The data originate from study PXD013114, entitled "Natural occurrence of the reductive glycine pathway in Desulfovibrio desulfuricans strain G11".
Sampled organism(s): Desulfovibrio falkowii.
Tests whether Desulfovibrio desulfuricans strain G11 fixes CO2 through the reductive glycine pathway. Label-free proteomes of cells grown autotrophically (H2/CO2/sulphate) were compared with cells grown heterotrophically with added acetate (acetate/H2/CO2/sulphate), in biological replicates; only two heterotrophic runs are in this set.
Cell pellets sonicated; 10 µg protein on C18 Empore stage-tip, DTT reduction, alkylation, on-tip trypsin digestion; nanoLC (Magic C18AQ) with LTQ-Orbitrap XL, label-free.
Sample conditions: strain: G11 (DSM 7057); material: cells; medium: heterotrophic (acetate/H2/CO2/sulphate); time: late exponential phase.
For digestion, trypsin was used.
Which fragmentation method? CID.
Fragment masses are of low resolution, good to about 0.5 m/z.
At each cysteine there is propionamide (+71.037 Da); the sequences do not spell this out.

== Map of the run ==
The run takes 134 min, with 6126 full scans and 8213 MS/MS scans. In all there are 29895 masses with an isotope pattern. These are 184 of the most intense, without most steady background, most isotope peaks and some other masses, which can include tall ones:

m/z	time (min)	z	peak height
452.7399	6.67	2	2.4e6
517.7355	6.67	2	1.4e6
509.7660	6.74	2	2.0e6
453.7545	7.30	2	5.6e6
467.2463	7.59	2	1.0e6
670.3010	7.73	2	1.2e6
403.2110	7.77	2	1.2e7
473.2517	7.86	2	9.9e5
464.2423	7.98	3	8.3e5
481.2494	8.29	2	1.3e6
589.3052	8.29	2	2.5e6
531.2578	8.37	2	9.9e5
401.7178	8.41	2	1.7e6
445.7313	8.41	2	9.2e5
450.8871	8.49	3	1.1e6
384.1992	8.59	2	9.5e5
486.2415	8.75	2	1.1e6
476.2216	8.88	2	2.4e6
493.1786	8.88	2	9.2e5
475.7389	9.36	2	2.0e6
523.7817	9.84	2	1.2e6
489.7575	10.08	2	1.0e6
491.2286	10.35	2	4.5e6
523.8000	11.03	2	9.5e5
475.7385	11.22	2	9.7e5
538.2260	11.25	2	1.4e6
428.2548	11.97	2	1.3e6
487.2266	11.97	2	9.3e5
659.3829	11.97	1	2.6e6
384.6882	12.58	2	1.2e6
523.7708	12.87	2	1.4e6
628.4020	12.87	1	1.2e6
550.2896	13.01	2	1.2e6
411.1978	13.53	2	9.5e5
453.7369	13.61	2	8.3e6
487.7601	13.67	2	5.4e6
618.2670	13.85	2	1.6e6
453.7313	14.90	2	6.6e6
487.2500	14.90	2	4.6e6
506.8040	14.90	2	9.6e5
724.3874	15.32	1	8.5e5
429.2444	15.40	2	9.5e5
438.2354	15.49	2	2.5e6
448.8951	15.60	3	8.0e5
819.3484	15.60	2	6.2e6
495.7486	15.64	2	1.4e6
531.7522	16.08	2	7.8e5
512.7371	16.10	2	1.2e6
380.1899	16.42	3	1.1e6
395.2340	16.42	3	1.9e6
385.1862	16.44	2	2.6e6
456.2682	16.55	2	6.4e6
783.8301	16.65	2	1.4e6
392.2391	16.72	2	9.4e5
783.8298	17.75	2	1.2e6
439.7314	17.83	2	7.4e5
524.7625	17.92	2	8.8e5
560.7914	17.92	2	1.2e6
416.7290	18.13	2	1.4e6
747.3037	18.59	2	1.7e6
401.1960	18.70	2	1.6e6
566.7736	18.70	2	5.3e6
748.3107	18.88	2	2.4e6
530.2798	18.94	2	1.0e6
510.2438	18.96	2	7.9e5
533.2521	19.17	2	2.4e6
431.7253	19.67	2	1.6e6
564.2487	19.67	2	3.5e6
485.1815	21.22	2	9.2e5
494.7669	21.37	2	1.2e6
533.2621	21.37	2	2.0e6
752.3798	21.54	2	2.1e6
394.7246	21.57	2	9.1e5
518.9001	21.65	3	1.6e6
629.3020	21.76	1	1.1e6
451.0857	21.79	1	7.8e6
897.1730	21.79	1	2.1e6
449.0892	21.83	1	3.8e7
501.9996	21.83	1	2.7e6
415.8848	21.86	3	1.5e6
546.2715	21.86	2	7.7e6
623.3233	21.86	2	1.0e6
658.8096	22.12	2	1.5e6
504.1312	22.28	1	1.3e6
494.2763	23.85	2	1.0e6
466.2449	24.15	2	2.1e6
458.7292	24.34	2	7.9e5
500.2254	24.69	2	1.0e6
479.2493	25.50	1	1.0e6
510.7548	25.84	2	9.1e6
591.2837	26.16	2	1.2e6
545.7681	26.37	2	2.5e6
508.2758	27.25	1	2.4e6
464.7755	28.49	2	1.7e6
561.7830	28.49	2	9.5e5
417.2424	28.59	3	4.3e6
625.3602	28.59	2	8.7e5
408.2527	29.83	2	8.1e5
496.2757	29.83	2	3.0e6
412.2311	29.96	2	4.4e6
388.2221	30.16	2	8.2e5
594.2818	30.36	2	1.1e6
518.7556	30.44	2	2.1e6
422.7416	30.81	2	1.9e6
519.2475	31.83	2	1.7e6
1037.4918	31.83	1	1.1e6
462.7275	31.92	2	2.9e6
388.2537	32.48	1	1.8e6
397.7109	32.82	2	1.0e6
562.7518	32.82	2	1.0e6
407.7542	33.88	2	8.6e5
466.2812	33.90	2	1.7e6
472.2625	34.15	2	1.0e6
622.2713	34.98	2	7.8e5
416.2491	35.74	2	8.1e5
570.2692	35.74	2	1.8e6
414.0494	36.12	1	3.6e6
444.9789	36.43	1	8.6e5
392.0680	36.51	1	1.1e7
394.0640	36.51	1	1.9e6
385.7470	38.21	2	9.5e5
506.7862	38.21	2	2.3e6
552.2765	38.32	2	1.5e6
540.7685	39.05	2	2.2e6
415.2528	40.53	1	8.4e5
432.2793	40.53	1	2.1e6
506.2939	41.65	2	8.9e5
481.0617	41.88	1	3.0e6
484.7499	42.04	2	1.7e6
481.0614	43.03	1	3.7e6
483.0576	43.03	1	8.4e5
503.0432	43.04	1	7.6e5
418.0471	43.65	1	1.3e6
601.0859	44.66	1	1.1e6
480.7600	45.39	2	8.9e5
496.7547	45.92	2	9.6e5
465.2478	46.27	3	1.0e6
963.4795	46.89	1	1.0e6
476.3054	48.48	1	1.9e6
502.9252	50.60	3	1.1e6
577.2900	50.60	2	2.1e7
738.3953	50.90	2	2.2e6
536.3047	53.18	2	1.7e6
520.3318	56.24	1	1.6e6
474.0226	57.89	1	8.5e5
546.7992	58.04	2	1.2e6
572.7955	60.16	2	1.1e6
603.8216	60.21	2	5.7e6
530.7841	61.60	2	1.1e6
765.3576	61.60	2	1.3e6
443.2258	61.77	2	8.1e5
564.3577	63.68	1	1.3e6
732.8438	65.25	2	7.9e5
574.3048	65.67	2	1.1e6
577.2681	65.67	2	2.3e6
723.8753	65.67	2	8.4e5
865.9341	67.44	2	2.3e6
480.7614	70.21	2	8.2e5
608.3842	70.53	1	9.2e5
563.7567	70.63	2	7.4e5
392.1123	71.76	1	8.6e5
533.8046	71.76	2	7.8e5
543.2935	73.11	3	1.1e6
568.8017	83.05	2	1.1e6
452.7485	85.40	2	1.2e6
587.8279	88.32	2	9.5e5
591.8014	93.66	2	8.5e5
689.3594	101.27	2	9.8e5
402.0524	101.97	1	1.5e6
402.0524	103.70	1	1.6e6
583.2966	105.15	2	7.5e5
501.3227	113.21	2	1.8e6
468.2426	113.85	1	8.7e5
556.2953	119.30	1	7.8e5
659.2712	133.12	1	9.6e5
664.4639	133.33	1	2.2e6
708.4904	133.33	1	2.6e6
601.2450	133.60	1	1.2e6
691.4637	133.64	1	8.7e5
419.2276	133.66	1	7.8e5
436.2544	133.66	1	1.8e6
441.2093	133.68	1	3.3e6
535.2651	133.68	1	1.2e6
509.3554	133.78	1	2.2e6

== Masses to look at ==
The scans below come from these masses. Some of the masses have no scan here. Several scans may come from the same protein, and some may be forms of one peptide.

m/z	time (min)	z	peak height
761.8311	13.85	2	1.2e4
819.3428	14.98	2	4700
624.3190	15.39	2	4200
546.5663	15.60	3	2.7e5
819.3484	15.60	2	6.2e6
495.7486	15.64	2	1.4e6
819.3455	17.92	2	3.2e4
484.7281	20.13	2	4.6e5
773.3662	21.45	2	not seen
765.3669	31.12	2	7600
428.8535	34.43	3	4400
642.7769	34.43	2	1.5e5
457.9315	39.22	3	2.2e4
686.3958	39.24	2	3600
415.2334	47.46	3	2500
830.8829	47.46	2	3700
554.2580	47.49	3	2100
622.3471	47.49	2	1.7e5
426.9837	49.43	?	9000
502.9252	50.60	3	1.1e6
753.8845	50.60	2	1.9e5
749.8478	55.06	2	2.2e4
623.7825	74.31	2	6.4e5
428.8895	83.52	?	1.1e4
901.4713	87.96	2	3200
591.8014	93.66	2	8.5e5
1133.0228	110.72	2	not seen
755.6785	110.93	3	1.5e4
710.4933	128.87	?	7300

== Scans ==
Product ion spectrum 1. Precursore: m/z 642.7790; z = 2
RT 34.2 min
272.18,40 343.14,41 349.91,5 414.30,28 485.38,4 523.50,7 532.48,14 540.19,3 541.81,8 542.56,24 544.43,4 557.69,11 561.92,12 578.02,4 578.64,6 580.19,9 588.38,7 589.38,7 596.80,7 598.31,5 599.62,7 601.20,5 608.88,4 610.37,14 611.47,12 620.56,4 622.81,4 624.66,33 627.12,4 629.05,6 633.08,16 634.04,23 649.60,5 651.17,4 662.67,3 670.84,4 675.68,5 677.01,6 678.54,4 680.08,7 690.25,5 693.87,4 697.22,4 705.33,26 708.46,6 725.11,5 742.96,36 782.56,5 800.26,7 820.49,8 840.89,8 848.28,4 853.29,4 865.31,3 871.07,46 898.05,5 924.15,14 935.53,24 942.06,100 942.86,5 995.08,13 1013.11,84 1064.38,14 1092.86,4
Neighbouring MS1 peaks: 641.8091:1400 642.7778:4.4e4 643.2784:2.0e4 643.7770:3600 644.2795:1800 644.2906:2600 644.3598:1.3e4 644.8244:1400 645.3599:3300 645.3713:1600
Annotated peaks: 942.06: b9, 1013.11: b10, 871.07: b8, 343.14: y3, 272.18: y2, 742.96: b6, 414.30: y4, 705.33: y7, 935.53: y9, 634.04: precursor-H2O^2+, 1064.38: y10, 924.15: b9-H2O, 580.19: b5, 820.49: y8, 800.26: b7, 725.11: b6-H2O, 853.29: b8-H2O, 485.38: y5
ID: GYEDDYGAAAPR
Posterior probability: 0.99
Source protein: Single-stranded DNA-binding protein (Defa_22290, A0ABQ0EAQ7)

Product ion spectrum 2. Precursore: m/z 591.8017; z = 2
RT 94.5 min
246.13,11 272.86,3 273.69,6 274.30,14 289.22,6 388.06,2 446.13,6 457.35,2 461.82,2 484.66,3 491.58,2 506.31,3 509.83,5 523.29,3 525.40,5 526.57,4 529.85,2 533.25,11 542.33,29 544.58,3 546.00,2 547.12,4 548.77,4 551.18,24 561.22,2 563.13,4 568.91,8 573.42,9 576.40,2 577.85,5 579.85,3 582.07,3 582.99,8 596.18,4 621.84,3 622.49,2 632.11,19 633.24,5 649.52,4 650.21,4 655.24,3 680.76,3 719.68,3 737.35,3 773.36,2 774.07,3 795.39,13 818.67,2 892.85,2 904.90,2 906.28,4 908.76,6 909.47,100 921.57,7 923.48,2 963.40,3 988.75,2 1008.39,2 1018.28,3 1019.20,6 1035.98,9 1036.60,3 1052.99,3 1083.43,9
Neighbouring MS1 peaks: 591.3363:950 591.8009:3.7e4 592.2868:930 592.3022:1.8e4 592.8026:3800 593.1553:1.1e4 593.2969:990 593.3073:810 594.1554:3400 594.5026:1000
Annotated peaks: 909.47: y7, 542.33: y8^2+, 551.18: b4, 795.39: y6, 246.13: a2, 533.25: y4, 1083.43: y8, 650.21: b5, 906.28: b7-NH3, 737.35: b6, 923.48: b7, 388.06: b3
ID: VCNYVSWIK
Posterior probability: 0.99
Source protein: Serine protease 1 (PRSS1, P00760, Bos taurus), a common contaminant

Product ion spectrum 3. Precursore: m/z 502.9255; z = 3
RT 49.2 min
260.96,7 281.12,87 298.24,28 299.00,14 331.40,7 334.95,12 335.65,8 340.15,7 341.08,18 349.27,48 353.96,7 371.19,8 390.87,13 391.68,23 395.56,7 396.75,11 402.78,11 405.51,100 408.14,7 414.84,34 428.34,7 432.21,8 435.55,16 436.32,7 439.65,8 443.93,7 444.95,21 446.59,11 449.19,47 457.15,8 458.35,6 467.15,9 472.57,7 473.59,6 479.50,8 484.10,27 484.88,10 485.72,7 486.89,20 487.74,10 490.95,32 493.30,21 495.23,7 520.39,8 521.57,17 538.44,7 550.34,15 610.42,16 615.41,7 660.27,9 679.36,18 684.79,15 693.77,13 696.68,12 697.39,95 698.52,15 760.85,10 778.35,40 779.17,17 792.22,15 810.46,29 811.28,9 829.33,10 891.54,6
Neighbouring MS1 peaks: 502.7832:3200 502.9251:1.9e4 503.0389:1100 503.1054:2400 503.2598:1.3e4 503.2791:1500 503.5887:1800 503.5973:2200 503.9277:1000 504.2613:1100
Annotated peaks: 405.51: y7^2+ or b7^2+, 697.39: y6 or b6, 349.27: y6^2+ or b6^2+, 449.19: b8^2+, 810.46: y7 or b7, 610.42: y5 or y11^2+, 550.34: b10^2+, 495.23: y4, 408.14: y3
ID: CLKAPILSDSSCK
Posterior probability: 0.98
Source protein: Serine protease 1 (PRSS1, P00760, Bos taurus), a common contaminant

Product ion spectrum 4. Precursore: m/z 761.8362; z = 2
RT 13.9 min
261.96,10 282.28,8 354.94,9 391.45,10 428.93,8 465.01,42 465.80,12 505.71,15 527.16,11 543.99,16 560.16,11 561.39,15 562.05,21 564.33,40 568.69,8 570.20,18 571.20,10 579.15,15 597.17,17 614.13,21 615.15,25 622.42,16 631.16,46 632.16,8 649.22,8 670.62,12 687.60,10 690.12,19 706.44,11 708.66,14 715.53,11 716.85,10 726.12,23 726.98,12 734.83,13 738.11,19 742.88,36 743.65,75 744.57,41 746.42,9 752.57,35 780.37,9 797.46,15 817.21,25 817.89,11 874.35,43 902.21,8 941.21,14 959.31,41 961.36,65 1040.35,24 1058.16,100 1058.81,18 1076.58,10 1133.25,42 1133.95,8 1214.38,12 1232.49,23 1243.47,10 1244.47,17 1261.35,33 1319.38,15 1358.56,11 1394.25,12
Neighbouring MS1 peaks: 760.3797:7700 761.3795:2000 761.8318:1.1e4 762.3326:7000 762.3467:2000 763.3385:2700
Annotated peaks: 1058.16: b11, 961.36: y10, 631.16: y13^2+ or b6-H2O, 874.35: y9, 1133.25: y12, 465.01: y4, 959.31: b10, 564.33: y5, 752.57: precursor-H2O^2+, 1261.35: y13, 817.21: y8, 1040.35: b11-H2O, 1232.49: b12, 562.05: b5, 1244.47: y13-NH3, 543.99: b5-H2O, 1319.38: b13, 941.21: b10-H2O, 1214.38: b12-H2O, 1358.56: b14-H2O, 1076.58: y11, 1243.47: y13-H2O, 261.96: b2, 428.93: b4-H2O or y9-H2O^2+, 649.22: b6
ID: SCQGDSGGPVVCSGK
Posterior probability: 0.99
Source protein: Serine protease 1 (PRSS1, P00760, Bos taurus), a common contaminant

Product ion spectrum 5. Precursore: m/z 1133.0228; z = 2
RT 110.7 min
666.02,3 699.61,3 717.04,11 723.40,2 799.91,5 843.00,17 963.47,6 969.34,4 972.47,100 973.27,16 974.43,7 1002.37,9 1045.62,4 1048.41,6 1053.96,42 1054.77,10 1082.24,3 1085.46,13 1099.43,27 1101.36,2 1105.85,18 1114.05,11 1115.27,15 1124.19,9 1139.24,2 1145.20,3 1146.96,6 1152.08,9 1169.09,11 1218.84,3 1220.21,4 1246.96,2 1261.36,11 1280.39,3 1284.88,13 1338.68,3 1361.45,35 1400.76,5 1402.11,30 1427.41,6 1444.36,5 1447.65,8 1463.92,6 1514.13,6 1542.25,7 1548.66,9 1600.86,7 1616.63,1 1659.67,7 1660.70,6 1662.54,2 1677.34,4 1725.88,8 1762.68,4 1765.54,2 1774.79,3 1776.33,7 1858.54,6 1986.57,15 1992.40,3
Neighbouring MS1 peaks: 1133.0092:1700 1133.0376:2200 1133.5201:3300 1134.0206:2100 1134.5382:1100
Annotated peaks: 972.47: y18^2+, 1053.96: y19^2+, 1986.57: b18-H2O, 1115.27: y10, 717.04: b7, 1124.19: precursor-H2O^2+, 1002.37: b10-NH3, 1548.66: y14, 1447.65: y13, 963.47: y18-H2O^2+, 1762.68: b16, 1280.39: b12-NH3, 723.40: y7
ID: SAYPGQITSNMFCAGYLEGGK
Posterior probability: 0.90
Source protein: Serine protease 1 (PRSS1, P00760, Bos taurus), a common contaminant

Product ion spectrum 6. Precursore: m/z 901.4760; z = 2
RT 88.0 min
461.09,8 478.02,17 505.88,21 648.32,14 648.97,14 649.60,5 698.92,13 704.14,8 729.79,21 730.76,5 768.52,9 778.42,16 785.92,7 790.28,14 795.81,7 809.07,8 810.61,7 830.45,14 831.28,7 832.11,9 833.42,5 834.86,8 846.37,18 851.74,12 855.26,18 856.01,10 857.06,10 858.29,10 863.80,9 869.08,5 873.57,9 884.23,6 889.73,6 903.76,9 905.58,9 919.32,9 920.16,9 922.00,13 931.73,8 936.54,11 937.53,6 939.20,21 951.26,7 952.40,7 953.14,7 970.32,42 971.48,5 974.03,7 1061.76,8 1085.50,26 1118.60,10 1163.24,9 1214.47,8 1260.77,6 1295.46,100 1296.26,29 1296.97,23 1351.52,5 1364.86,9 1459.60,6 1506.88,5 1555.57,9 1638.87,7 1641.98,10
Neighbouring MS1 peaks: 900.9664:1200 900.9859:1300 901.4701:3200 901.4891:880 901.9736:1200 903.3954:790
Annotated peaks: 1295.46: y11, 970.32: y8, 1085.50: y9, 729.79: y12^2+, 505.88: b5, 855.26: y7-H2O, 478.02: a5, 648.32: y11^2+, 1555.57: b14, 809.07: y14^2+, 952.40: y8-H2O, 971.48: y8 isotope
ID: IASAYPLDPEQQIEVK as its M+1 isotope
Posterior probability: 0.90
Source protein: Cell shape-determining protein MreB (mreB, A0ABQ0EBP5)

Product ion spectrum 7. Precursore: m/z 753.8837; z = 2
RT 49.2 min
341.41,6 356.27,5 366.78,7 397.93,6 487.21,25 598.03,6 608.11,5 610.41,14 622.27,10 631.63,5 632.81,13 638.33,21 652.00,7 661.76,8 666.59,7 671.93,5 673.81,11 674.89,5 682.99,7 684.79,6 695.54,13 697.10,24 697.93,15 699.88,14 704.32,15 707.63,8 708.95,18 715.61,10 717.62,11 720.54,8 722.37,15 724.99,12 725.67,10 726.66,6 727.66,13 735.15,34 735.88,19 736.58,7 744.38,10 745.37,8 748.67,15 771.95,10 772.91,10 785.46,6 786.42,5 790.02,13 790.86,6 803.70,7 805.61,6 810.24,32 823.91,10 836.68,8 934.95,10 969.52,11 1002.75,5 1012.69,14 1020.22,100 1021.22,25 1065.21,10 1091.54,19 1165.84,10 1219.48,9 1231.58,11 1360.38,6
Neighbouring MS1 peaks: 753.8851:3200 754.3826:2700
Annotated peaks: 1020.22: y9, 810.24: y7, 487.21: b4, 1021.22: y9 isotope, 697.10: y6, 1091.54: y10, 610.41: y11^2+ or y5, 1219.48: y11, 1360.38: b12, 397.93: b3-H2O
ID: CLKAPILSDSSCK
Posterior probability: 0.99
Source protein: Serine protease 1 (PRSS1, P00760, Bos taurus), a common contaminant

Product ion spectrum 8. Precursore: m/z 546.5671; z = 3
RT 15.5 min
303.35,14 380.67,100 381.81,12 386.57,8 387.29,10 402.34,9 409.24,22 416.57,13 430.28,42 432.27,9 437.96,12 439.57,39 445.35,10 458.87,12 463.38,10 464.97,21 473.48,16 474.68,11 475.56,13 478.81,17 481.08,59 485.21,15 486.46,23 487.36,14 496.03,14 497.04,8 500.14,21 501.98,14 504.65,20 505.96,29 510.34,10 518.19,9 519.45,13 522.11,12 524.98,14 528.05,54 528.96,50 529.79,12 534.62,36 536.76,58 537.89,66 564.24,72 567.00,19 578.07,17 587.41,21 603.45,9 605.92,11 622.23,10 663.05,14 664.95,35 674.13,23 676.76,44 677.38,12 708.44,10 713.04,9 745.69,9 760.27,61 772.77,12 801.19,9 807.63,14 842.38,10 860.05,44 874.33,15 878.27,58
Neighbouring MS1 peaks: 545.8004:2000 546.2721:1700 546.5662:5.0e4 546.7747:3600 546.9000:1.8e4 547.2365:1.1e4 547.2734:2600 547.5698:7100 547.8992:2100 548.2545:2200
Against scan 4, this peptide measures about 115.02 Da heavier. Shared peaks include that scan's y4, y5 and y9.
Annotated peaks: 380.67: y7^2+, 564.24: y5, 537.89: b11^2+, 760.27: y7, 481.08: y10^2+, 878.27: b9, 439.57: b9^2+, 674.13: b13^2+, 409.24: y8^2+, 587.41: b12^2+, 464.97: y4, 874.33: y9, 663.05: y6, 437.96: y9^2+
ID: DSCQGDSGGPVVCSGK
Posterior probability: 0.99
Source protein: Serine protease 1 (PRSS1, P00760, Bos taurus), a common contaminant

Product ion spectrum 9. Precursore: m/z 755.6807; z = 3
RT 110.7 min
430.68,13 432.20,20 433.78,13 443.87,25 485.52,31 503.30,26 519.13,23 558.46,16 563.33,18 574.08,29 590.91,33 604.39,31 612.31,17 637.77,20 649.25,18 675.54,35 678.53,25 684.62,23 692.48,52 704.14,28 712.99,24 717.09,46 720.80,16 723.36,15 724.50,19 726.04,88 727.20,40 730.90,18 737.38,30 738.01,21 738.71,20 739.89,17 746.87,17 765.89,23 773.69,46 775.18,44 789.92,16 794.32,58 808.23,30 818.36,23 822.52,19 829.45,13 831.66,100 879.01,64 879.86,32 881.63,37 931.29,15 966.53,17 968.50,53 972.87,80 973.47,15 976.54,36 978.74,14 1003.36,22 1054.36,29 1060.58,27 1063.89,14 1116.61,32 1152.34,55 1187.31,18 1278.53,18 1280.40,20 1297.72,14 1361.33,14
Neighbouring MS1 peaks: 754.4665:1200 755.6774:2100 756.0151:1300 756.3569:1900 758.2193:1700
The same neutral mass as scan 5, at another charge and at about the same time. Shared peaks include scan 5's y7, y18^2+ and y19^2+.
Annotated peaks: 831.66: y15^2+, 972.87: y18^2+, 794.32: y8, 968.50: y9, 775.18: y14^2+, 881.63: b16^2+, 604.39: b6, 1054.36: y19^2+, 503.30: y5, 818.36: b8, 1003.36: b18^2+, 724.50: y13^2+, 649.25: b12^2+ or y6-NH3, 558.46: y10^2+, 723.36: y7, 1297.72: b12
ID: SAYPGQITSNMFCAGYLEGGK
Posterior probability: 0.99
Source protein: Serine protease 1 (PRSS1, P00760, Bos taurus), a common contaminant

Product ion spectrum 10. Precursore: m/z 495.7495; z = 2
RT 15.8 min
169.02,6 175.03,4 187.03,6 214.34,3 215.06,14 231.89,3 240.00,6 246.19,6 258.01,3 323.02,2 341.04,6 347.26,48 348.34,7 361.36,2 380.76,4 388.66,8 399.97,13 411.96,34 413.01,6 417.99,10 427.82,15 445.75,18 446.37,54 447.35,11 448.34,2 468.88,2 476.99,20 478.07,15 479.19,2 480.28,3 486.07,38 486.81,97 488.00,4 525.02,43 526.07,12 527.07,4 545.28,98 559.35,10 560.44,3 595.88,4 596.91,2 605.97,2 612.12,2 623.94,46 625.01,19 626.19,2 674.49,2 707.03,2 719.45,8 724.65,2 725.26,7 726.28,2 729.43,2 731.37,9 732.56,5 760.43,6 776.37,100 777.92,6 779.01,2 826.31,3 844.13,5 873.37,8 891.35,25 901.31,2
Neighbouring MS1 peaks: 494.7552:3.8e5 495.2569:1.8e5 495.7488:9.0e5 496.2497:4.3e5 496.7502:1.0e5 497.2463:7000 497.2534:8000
Annotated peaks: 776.37: y7, 545.28: y5, 486.81: precursor-H2O^2+, 446.37: y8^2+ or b4, 891.35: y8, 215.06: b2, 731.37: b7, 873.37: y8-H2O, 388.66: y7^2+, 719.45: y6, 187.03: a2, 732.56: b7 isotope, 826.31: b8-H2O
ID: VDGCPSTLK
Posterior probability: 0.99
Source protein: Large ribosomal subunit protein bL12 (rplL, A0ABQ0E6H2)

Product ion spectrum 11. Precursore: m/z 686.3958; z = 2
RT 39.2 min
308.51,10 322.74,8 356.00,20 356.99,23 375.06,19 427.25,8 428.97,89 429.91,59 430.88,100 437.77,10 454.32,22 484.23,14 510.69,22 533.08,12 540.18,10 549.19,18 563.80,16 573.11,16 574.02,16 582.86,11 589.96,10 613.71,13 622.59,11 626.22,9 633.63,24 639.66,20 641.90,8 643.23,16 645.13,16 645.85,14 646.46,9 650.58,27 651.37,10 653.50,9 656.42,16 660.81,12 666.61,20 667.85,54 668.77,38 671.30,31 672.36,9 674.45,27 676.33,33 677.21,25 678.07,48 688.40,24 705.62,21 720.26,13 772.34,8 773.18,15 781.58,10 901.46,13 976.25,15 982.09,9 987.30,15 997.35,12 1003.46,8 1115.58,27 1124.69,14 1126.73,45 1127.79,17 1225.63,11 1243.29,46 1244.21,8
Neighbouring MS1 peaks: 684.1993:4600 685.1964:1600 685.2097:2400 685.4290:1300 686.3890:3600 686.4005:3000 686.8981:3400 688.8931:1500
Annotated peaks: 1243.29: y12, 1126.73: b11, 671.30: b6, 1115.58: y11, 454.32: b4-NH3, 375.06: y3, 1127.79: b11 isotope, 573.11: y5, 901.46: y9, 997.35: b10, 1225.63: b12, 672.36: b6 isotope, 772.34: y8, 322.74: y6^2+, 1244.21: y12 isotope
ID: KQLTEAGAVVEVK
Posterior probability: 0.99
Source protein: Large ribosomal subunit protein bL12 (rplL, A0ABQ0E6H2)

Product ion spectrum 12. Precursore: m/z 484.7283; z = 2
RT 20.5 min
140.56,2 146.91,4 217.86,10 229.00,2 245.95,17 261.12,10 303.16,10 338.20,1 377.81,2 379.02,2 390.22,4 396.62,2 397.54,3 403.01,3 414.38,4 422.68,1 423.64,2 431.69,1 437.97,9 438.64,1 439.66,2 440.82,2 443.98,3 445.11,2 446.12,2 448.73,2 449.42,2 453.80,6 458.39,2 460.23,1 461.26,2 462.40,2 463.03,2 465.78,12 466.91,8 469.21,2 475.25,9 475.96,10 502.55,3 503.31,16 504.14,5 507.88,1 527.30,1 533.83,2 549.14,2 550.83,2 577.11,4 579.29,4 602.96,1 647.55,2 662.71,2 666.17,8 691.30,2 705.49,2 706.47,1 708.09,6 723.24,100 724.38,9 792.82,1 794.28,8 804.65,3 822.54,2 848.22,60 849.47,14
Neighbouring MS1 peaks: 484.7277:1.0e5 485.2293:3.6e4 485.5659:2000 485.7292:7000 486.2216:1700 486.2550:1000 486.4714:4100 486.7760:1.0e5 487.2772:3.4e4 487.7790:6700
Annotated peaks: 723.24: y7, 245.95: b2, 503.31: y5, 217.86: a2, 261.12: y3, 303.16: b3, 437.97: a4, 724.38: y7 isotope, 666.17: y6, 708.09: b6, 504.14: y5 isotope, 390.22: y4, 579.29: b5
ID: CAGYLEGGK
Posterior probability: 0.99
Source protein: Serine protease 1 (PRSS1, P00760, Bos taurus), a common contaminant

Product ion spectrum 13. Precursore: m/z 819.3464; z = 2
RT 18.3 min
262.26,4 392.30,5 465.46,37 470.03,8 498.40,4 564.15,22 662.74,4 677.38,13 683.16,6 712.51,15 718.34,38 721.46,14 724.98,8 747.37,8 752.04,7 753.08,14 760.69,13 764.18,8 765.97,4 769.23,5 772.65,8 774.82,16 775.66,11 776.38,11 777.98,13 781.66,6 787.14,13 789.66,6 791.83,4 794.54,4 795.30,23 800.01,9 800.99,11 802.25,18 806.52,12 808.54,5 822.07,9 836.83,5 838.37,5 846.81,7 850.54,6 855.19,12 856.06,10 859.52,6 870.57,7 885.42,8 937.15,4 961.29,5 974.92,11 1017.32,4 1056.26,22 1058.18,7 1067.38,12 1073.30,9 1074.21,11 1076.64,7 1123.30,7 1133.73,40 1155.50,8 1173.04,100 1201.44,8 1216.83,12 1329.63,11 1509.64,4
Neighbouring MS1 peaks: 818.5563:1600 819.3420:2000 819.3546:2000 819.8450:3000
The same neutral mass as scan 8, at another charge, but 3 min later. Shared peaks include scan 8's y4, y5 and y7.
Annotated peaks: 1133.73: y12, 718.34: y14^2+, 465.46: y4, 564.15: y5, 753.08: y15-H2O^2+, 760.69: y7, 677.38: b6, 1329.63: b13-H2O, 1155.50: b12-H2O, 747.37: b7-NH3, 1076.64: y11, 850.54: a9
ID: DSCQGDSGGPVVCSGK
Posterior probability: 0.99
Source protein: Serine protease 1 (PRSS1, P00760, Bos taurus), a common contaminant

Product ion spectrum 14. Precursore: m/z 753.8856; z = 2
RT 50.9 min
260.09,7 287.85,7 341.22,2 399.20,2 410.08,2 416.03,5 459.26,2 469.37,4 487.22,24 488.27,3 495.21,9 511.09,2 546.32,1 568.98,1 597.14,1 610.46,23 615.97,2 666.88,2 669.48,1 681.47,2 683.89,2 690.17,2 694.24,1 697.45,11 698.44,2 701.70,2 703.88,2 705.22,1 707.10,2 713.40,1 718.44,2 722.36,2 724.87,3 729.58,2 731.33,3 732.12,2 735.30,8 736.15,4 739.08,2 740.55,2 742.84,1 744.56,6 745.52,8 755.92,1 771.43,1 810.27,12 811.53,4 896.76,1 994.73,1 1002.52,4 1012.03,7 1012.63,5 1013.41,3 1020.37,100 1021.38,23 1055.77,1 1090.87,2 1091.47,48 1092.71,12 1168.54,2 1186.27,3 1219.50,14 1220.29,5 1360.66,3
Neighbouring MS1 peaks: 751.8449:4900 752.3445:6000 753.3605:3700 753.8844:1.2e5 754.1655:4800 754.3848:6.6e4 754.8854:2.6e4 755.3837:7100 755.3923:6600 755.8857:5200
Same precursor as scan 7, but 2 min later. Shared peaks include scan 7's b4, b12, y7, y9, y10 and y11.
Annotated peaks: 1020.37: y9, 1091.47: y10, 487.22: b4, 1021.38: y9 isotope, 610.46: y11^2+ or y5, 1219.50: y11, 810.27: y7, 697.45: b6, 495.21: y4, 260.09: a2, 416.03: b3, 1012.63: b9, 469.37: b4-H2O, 1002.52: y9-H2O, 1360.66: b12, 488.27: b4 isotope, 399.20: b3-NH3, 459.26: a4, 698.44: b6 isotope
ID: CLKAPILSDSSCK
Posterior probability: 0.99
Source protein: Serine protease 1 (PRSS1, P00760, Bos taurus), a common contaminant

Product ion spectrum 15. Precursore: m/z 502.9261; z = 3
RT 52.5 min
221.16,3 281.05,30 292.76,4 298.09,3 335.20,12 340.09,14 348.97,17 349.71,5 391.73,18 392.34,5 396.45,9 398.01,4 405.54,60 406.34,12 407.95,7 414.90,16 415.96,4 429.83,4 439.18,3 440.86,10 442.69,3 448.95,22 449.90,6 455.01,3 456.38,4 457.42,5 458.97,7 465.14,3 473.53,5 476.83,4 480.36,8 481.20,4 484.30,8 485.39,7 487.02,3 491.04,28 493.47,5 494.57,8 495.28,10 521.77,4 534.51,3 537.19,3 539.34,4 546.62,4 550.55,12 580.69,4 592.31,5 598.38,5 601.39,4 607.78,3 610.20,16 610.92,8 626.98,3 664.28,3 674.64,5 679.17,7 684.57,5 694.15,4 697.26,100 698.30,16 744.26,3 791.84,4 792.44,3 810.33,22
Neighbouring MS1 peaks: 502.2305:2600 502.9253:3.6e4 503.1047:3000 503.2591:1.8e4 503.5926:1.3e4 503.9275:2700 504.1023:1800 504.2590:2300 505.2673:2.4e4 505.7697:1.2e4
Annotated peaks: 697.26: y6 or b6, 405.54: y7^2+ or b7^2+, 810.33: y7 or b7, 348.97: y6^2+ or b6^2+, 610.20: y5, 340.09: y6-H2O^2+ or b6-H2O^2+, 550.55: b10^2+, 495.28: y4
ID: CLKAPILSDSSCK
Posterior probability: 0.99
Source protein: Serine protease 1 (PRSS1, P00760, Bos taurus), a common contaminant

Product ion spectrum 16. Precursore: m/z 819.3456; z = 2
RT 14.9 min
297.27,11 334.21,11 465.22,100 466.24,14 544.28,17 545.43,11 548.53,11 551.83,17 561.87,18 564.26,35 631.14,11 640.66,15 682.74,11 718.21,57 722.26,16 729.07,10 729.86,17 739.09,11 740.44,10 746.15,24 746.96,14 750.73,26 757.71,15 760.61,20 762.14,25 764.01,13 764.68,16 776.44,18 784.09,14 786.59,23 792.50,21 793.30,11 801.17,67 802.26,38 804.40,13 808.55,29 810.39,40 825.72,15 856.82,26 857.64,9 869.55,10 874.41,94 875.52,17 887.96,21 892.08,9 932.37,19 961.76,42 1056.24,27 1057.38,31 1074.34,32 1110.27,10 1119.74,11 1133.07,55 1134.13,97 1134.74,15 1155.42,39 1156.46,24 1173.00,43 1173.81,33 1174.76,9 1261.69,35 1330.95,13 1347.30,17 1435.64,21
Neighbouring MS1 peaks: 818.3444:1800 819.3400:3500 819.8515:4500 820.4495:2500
Same precursor as scan 13, but 3 min earlier. Shared peaks include that scan's y4, y5, y7 and y14^2+.
Annotated peaks: 465.22: y4, 874.41: y9, 718.21: y14^2+, 961.76: y10, 810.39: precursor-H2O^2+, 1155.42: b12-H2O, 564.26: y5, 1261.69: y13, 1074.34: b11, 1057.38: b11-NH3, 762.14: y15^2+, 746.15: b7-H2O, 1435.64: y14, 760.61: y7, 544.28: b5-H2O, 875.52: y9 isotope, 746.96: b7-H2O isotope, 466.24: y4 isotope, 764.01: b7
ID: DSCQGDSGGPVVCSGK
Posterior probability: 0.99
Source protein: Serine protease 1 (PRSS1, P00760, Bos taurus), a common contaminant

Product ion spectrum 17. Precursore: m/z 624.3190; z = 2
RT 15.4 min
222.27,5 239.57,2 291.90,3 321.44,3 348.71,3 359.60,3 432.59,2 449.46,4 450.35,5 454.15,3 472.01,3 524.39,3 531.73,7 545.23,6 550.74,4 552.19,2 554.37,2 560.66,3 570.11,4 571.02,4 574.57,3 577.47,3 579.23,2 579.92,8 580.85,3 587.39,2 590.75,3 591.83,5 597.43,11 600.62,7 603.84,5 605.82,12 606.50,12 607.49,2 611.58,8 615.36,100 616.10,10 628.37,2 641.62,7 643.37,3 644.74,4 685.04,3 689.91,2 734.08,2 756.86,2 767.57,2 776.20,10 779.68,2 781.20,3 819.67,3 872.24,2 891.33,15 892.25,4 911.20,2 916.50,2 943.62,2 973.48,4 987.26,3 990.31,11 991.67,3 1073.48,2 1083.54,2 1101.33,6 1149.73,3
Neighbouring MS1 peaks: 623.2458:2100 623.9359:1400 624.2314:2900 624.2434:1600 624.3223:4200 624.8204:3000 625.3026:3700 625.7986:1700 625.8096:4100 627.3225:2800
Relative to scan 10, this peptide measures about 257.14 Da heavier. The peaks in common include that scan's y5, y7 and y8. Shifted by that mass: scan 10's b2 to 472.01 (b4 here).
Annotated peaks: 615.36: precursor-H2O^2+, 891.33: y8, 990.31: y9, 616.10: precursor-NH3^2+, 776.20: y7, 1101.33: b10, 545.23: y5, 892.25: y8 isotope, 454.15: b4-H2O, 472.01: b4
ID: EKVDGCPSTLK
Posterior probability: 0.99
Source protein: Large ribosomal subunit protein bL12 (rplL, A0ABQ0E6H2)

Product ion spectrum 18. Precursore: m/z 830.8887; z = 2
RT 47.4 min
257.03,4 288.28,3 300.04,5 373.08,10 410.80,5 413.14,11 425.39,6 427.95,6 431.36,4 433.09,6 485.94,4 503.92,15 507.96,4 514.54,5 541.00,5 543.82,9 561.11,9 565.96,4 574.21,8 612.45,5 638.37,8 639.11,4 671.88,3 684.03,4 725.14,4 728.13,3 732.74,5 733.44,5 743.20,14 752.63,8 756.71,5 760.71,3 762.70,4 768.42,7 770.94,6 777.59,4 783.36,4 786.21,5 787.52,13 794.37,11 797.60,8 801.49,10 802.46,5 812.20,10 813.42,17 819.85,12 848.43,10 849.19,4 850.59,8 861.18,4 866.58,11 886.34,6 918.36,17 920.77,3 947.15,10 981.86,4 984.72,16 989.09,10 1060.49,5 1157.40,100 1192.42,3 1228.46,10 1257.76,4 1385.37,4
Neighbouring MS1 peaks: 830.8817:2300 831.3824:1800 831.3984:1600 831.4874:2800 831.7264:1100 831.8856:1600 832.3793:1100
Annotated peaks: 1157.40: y13, 918.36: y10, 503.92: b5, 743.20: b8, 1228.46: y14, 989.09: y11, 433.09: b4, 786.21: y8-H2O, 1060.49: y12, 1385.37: b16, 725.14: b8-H2O, 861.18: y9
ID: MMVAAPAAGGAADAAEEK
Posterior probability: 0.90
Source protein: Large ribosomal subunit protein bL12 (rplL, A0ABQ0E6H2)

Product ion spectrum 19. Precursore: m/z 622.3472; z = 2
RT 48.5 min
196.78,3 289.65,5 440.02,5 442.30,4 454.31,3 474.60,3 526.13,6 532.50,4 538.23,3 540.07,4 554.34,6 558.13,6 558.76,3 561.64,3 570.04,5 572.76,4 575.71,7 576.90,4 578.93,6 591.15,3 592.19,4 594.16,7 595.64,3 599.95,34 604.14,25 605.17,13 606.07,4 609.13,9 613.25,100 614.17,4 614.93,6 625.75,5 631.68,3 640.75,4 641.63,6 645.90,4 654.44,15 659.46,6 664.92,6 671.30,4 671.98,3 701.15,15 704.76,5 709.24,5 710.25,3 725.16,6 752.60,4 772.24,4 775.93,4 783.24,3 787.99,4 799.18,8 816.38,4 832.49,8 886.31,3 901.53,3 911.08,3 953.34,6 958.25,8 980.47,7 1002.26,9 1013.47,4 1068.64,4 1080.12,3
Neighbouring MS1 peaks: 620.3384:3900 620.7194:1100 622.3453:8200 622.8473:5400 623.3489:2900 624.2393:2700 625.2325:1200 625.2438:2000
Annotated peaks: 613.25: precursor-H2O^2+, 599.95: b6, 701.15: y7, 1002.26: y10, 526.13: b5-NH3, 772.24: y8, 671.30: b7
ID: QLTEAGAVVEVK
Posterior probability: 0.99
Source protein: Large ribosomal subunit protein bL12 (rplL, A0ABQ0E6H2)

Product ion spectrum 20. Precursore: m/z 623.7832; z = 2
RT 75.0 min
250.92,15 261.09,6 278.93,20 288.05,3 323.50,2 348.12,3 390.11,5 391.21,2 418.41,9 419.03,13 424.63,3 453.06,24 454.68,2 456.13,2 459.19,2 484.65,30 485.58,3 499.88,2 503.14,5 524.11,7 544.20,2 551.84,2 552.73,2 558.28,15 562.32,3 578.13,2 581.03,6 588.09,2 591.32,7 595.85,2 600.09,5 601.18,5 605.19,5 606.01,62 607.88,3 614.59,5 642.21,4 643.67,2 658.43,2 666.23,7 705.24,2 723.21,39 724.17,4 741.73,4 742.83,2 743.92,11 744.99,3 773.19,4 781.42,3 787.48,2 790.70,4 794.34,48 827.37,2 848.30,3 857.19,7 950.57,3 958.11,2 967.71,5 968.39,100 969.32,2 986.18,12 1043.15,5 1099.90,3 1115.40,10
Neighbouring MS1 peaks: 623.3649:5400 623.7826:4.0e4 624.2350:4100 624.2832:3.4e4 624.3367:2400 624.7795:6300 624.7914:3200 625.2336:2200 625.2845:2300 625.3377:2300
Compared with scan 12, this peptide measures about 278.11 Da heavier. Recurring here: scan 12's y4, y5, y6 and y7. Moved by the same mass: that scan's b2 to 524.11 (b4 here), b3 to 581.03 (b5 here), b5 to 857.19 (b7 here), b6 to 986.18 (b8 here).
Annotated peaks: 968.39: y9, 794.34: y8, 723.21: y7, 484.65: y9^2+, 453.06: b3, 278.93: b2, 558.28: y10^2+, 250.92: a2, 986.18: b8, 743.92: b6, 1115.40: y10, 857.19: b7, 666.23: y6, 524.11: b4, 581.03: b5, 1043.15: b9, 390.11: y4, 503.14: y5, 724.17: y7 isotope, 744.99: b6 isotope, 705.24: y7-H2O, 969.32: y9 isotope
ID: MFCAGYLEGGK
Posterior probability: 0.99
Source protein: Serine protease 1 (PRSS1, P00760, Bos taurus), a common contaminant

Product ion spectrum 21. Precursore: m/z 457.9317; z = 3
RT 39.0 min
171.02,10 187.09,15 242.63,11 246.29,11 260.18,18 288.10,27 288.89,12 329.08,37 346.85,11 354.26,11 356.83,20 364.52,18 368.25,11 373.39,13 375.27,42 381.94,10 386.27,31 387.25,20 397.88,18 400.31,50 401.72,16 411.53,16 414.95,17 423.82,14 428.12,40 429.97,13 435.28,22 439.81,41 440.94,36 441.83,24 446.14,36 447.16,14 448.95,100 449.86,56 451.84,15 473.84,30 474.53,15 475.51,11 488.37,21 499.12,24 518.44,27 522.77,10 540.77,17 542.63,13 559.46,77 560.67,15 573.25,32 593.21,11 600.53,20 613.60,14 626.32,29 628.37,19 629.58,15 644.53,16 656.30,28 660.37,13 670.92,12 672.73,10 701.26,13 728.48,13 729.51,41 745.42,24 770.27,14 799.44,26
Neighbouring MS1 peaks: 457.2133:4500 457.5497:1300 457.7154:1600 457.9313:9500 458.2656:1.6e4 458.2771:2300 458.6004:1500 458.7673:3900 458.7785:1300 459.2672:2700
Compared with scan 19, the neutral mass is about 128.09 Da heavier. The peaks in common include that scan's y7. Shifted by that mass: scan 19's b6 to 728.48 (b7 here), b7 to 799.44 (b8 here).
Annotated peaks: 400.31: b8^2+, 375.27: y3, 573.25: y5, 799.44: b8, 613.60: b12^2+ or y12-H2O^2+, 728.48: b7, 701.26: y7, 246.29: y2
ID: KQLTEAGAVVEVK
Posterior probability: 0.99
Source protein: Large ribosomal subunit protein bL12 (rplL, A0ABQ0E6H2)

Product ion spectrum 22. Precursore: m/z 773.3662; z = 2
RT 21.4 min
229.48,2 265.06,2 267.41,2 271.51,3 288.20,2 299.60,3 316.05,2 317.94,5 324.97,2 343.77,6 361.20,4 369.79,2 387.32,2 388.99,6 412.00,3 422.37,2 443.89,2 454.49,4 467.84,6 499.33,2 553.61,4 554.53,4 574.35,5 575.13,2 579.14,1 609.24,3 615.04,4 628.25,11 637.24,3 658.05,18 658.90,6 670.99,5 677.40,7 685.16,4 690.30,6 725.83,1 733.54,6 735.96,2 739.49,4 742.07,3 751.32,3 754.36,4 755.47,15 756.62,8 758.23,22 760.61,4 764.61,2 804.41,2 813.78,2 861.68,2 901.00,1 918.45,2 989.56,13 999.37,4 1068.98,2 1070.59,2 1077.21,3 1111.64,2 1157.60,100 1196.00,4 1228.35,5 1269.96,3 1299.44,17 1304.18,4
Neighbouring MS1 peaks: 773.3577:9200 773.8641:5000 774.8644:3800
Compared with scan 18, this peptide measures about 115.04 Da lighter. The peaks in common include scan 18's y11, y13 and y14. Shifted by that mass: scan 18's b4 to 317.94 (b3 here), b5 to 388.99 (b4 here), b8 to 628.25 (b7 here).
Annotated peaks: 1157.60: y13, 1299.44: y15, 989.56: y11, 628.25: b7, 388.99: b4, 1228.35: y14, 317.94: b3, 999.37: b12, 361.20: a4, 685.16: b8, 742.07: b9
ID: M[Oxidation]VAAPAAGGAADAAEEK
Posterior probability: 0.99
Source protein: Large ribosomal subunit protein bL12 (rplL, A0ABQ0E6H2)

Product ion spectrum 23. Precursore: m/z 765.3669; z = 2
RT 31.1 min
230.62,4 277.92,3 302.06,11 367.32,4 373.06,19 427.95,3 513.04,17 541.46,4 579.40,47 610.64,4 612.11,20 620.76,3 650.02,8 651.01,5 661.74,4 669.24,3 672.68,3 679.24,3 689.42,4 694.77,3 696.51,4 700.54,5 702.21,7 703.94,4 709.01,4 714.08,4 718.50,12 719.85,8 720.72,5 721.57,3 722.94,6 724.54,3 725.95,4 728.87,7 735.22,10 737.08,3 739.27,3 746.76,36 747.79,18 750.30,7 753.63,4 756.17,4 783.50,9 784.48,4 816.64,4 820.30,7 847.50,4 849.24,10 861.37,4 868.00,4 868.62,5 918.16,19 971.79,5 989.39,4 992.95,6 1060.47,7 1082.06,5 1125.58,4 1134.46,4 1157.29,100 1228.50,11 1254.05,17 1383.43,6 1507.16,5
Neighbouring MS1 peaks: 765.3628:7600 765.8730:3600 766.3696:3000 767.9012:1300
Compared with scan 22, the neutral mass is about 16.00 Da lighter. The peaks in common include that scan's y11, y13 and y14. Shifted by that mass: that scan's b3 to 302.06, b4 to 373.06, b7 to 612.11, b8 to 669.24.
Annotated peaks: 1157.29: y13, 579.40: y13^2+, 612.11: b7, 918.16: y10, 373.06: b4, 513.04: a6, 302.06: b3, 1228.50: y14, 650.02: y15^2+, 1060.47: y12, 1383.43: b16, 989.39: y11, 1125.58: b14, 861.37: y9, 669.24: b8
ID: MVAAPAAGGAADAAEEK
Posterior probability: 0.99
Source protein: Large ribosomal subunit protein bL12 (rplL, A0ABQ0E6H2)

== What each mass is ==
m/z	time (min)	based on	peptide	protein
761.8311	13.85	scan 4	SCQGDSGGPVVCSGK	PRSS1 of Bos taurus, a contaminant
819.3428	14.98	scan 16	DSCQGDSGGPVVCSGK	PRSS1 of Bos taurus, a contaminant
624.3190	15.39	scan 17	EKVDGCPSTLK	rplL
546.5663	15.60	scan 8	DSCQGDSGGPVVCSGK	PRSS1 of Bos taurus, a contaminant
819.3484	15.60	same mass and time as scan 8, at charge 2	DSCQGDSGGPVVCSGK	PRSS1 of Bos taurus, a contaminant
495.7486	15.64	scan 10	VDGCPSTLK	rplL
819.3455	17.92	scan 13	DSCQGDSGGPVVCSGK	PRSS1 of Bos taurus, a contaminant
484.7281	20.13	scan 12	CAGYLEGGK	PRSS1 of Bos taurus, a contaminant
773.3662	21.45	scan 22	M[Oxidation]VAAPAAGGAADAAEEK	rplL
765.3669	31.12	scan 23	MVAAPAAGGAADAAEEK	rplL
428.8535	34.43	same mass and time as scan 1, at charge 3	GYEDDYGAAAPR	Single-stranded DNA-binding protein (A0ABQ0EAQ7)
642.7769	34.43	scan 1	GYEDDYGAAAPR	Single-stranded DNA-binding protein (A0ABQ0EAQ7)
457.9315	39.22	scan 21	KQLTEAGAVVEVK	rplL
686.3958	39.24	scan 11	KQLTEAGAVVEVK	rplL
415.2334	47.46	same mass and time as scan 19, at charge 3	QLTEAGAVVEVK	rplL
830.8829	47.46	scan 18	MMVAAPAAGGAADAAEEK	rplL
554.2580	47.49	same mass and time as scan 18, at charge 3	MMVAAPAAGGAADAAEEK	rplL
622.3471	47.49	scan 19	QLTEAGAVVEVK	rplL
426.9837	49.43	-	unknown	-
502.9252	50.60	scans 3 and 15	CLKAPILSDSSCK	PRSS1 of Bos taurus, a contaminant
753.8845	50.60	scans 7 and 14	CLKAPILSDSSCK	PRSS1 of Bos taurus, a contaminant
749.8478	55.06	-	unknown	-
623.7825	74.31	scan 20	MFCAGYLEGGK	PRSS1 of Bos taurus, a contaminant
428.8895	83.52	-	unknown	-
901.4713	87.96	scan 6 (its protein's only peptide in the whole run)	IASAYPLDPEQQIEVK as its M+1 isotope	mreB (rests on one peptide)
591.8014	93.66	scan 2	VCNYVSWIK	PRSS1 of Bos taurus, a contaminant
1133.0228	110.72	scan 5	SAYPGQITSNMFCAGYLEGGK	PRSS1 of Bos taurus, a contaminant
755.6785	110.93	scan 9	SAYPGQITSNMFCAGYLEGGK	PRSS1 of Bos taurus, a contaminant
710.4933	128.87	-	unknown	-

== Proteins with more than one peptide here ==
- Scans 2, 3, 4, 5, 7, 8, 9, 12, 13, 14, 15, 16 and 20: 7 peptides of Serine protease 1 (PRSS1, P00760, Bos taurus), a common contaminant. These scans cover residues 160-209 and 232-240 of its 246 residues.
- Scans 10, 11, 17, 18, 19, 21, 22 and 23: 6 peptides of Large ribosomal subunit protein bL12 (rplL, A0ABQ0E6H2). These scans cover residues 42-59, 93-103 and 116-128 of its 128 residues.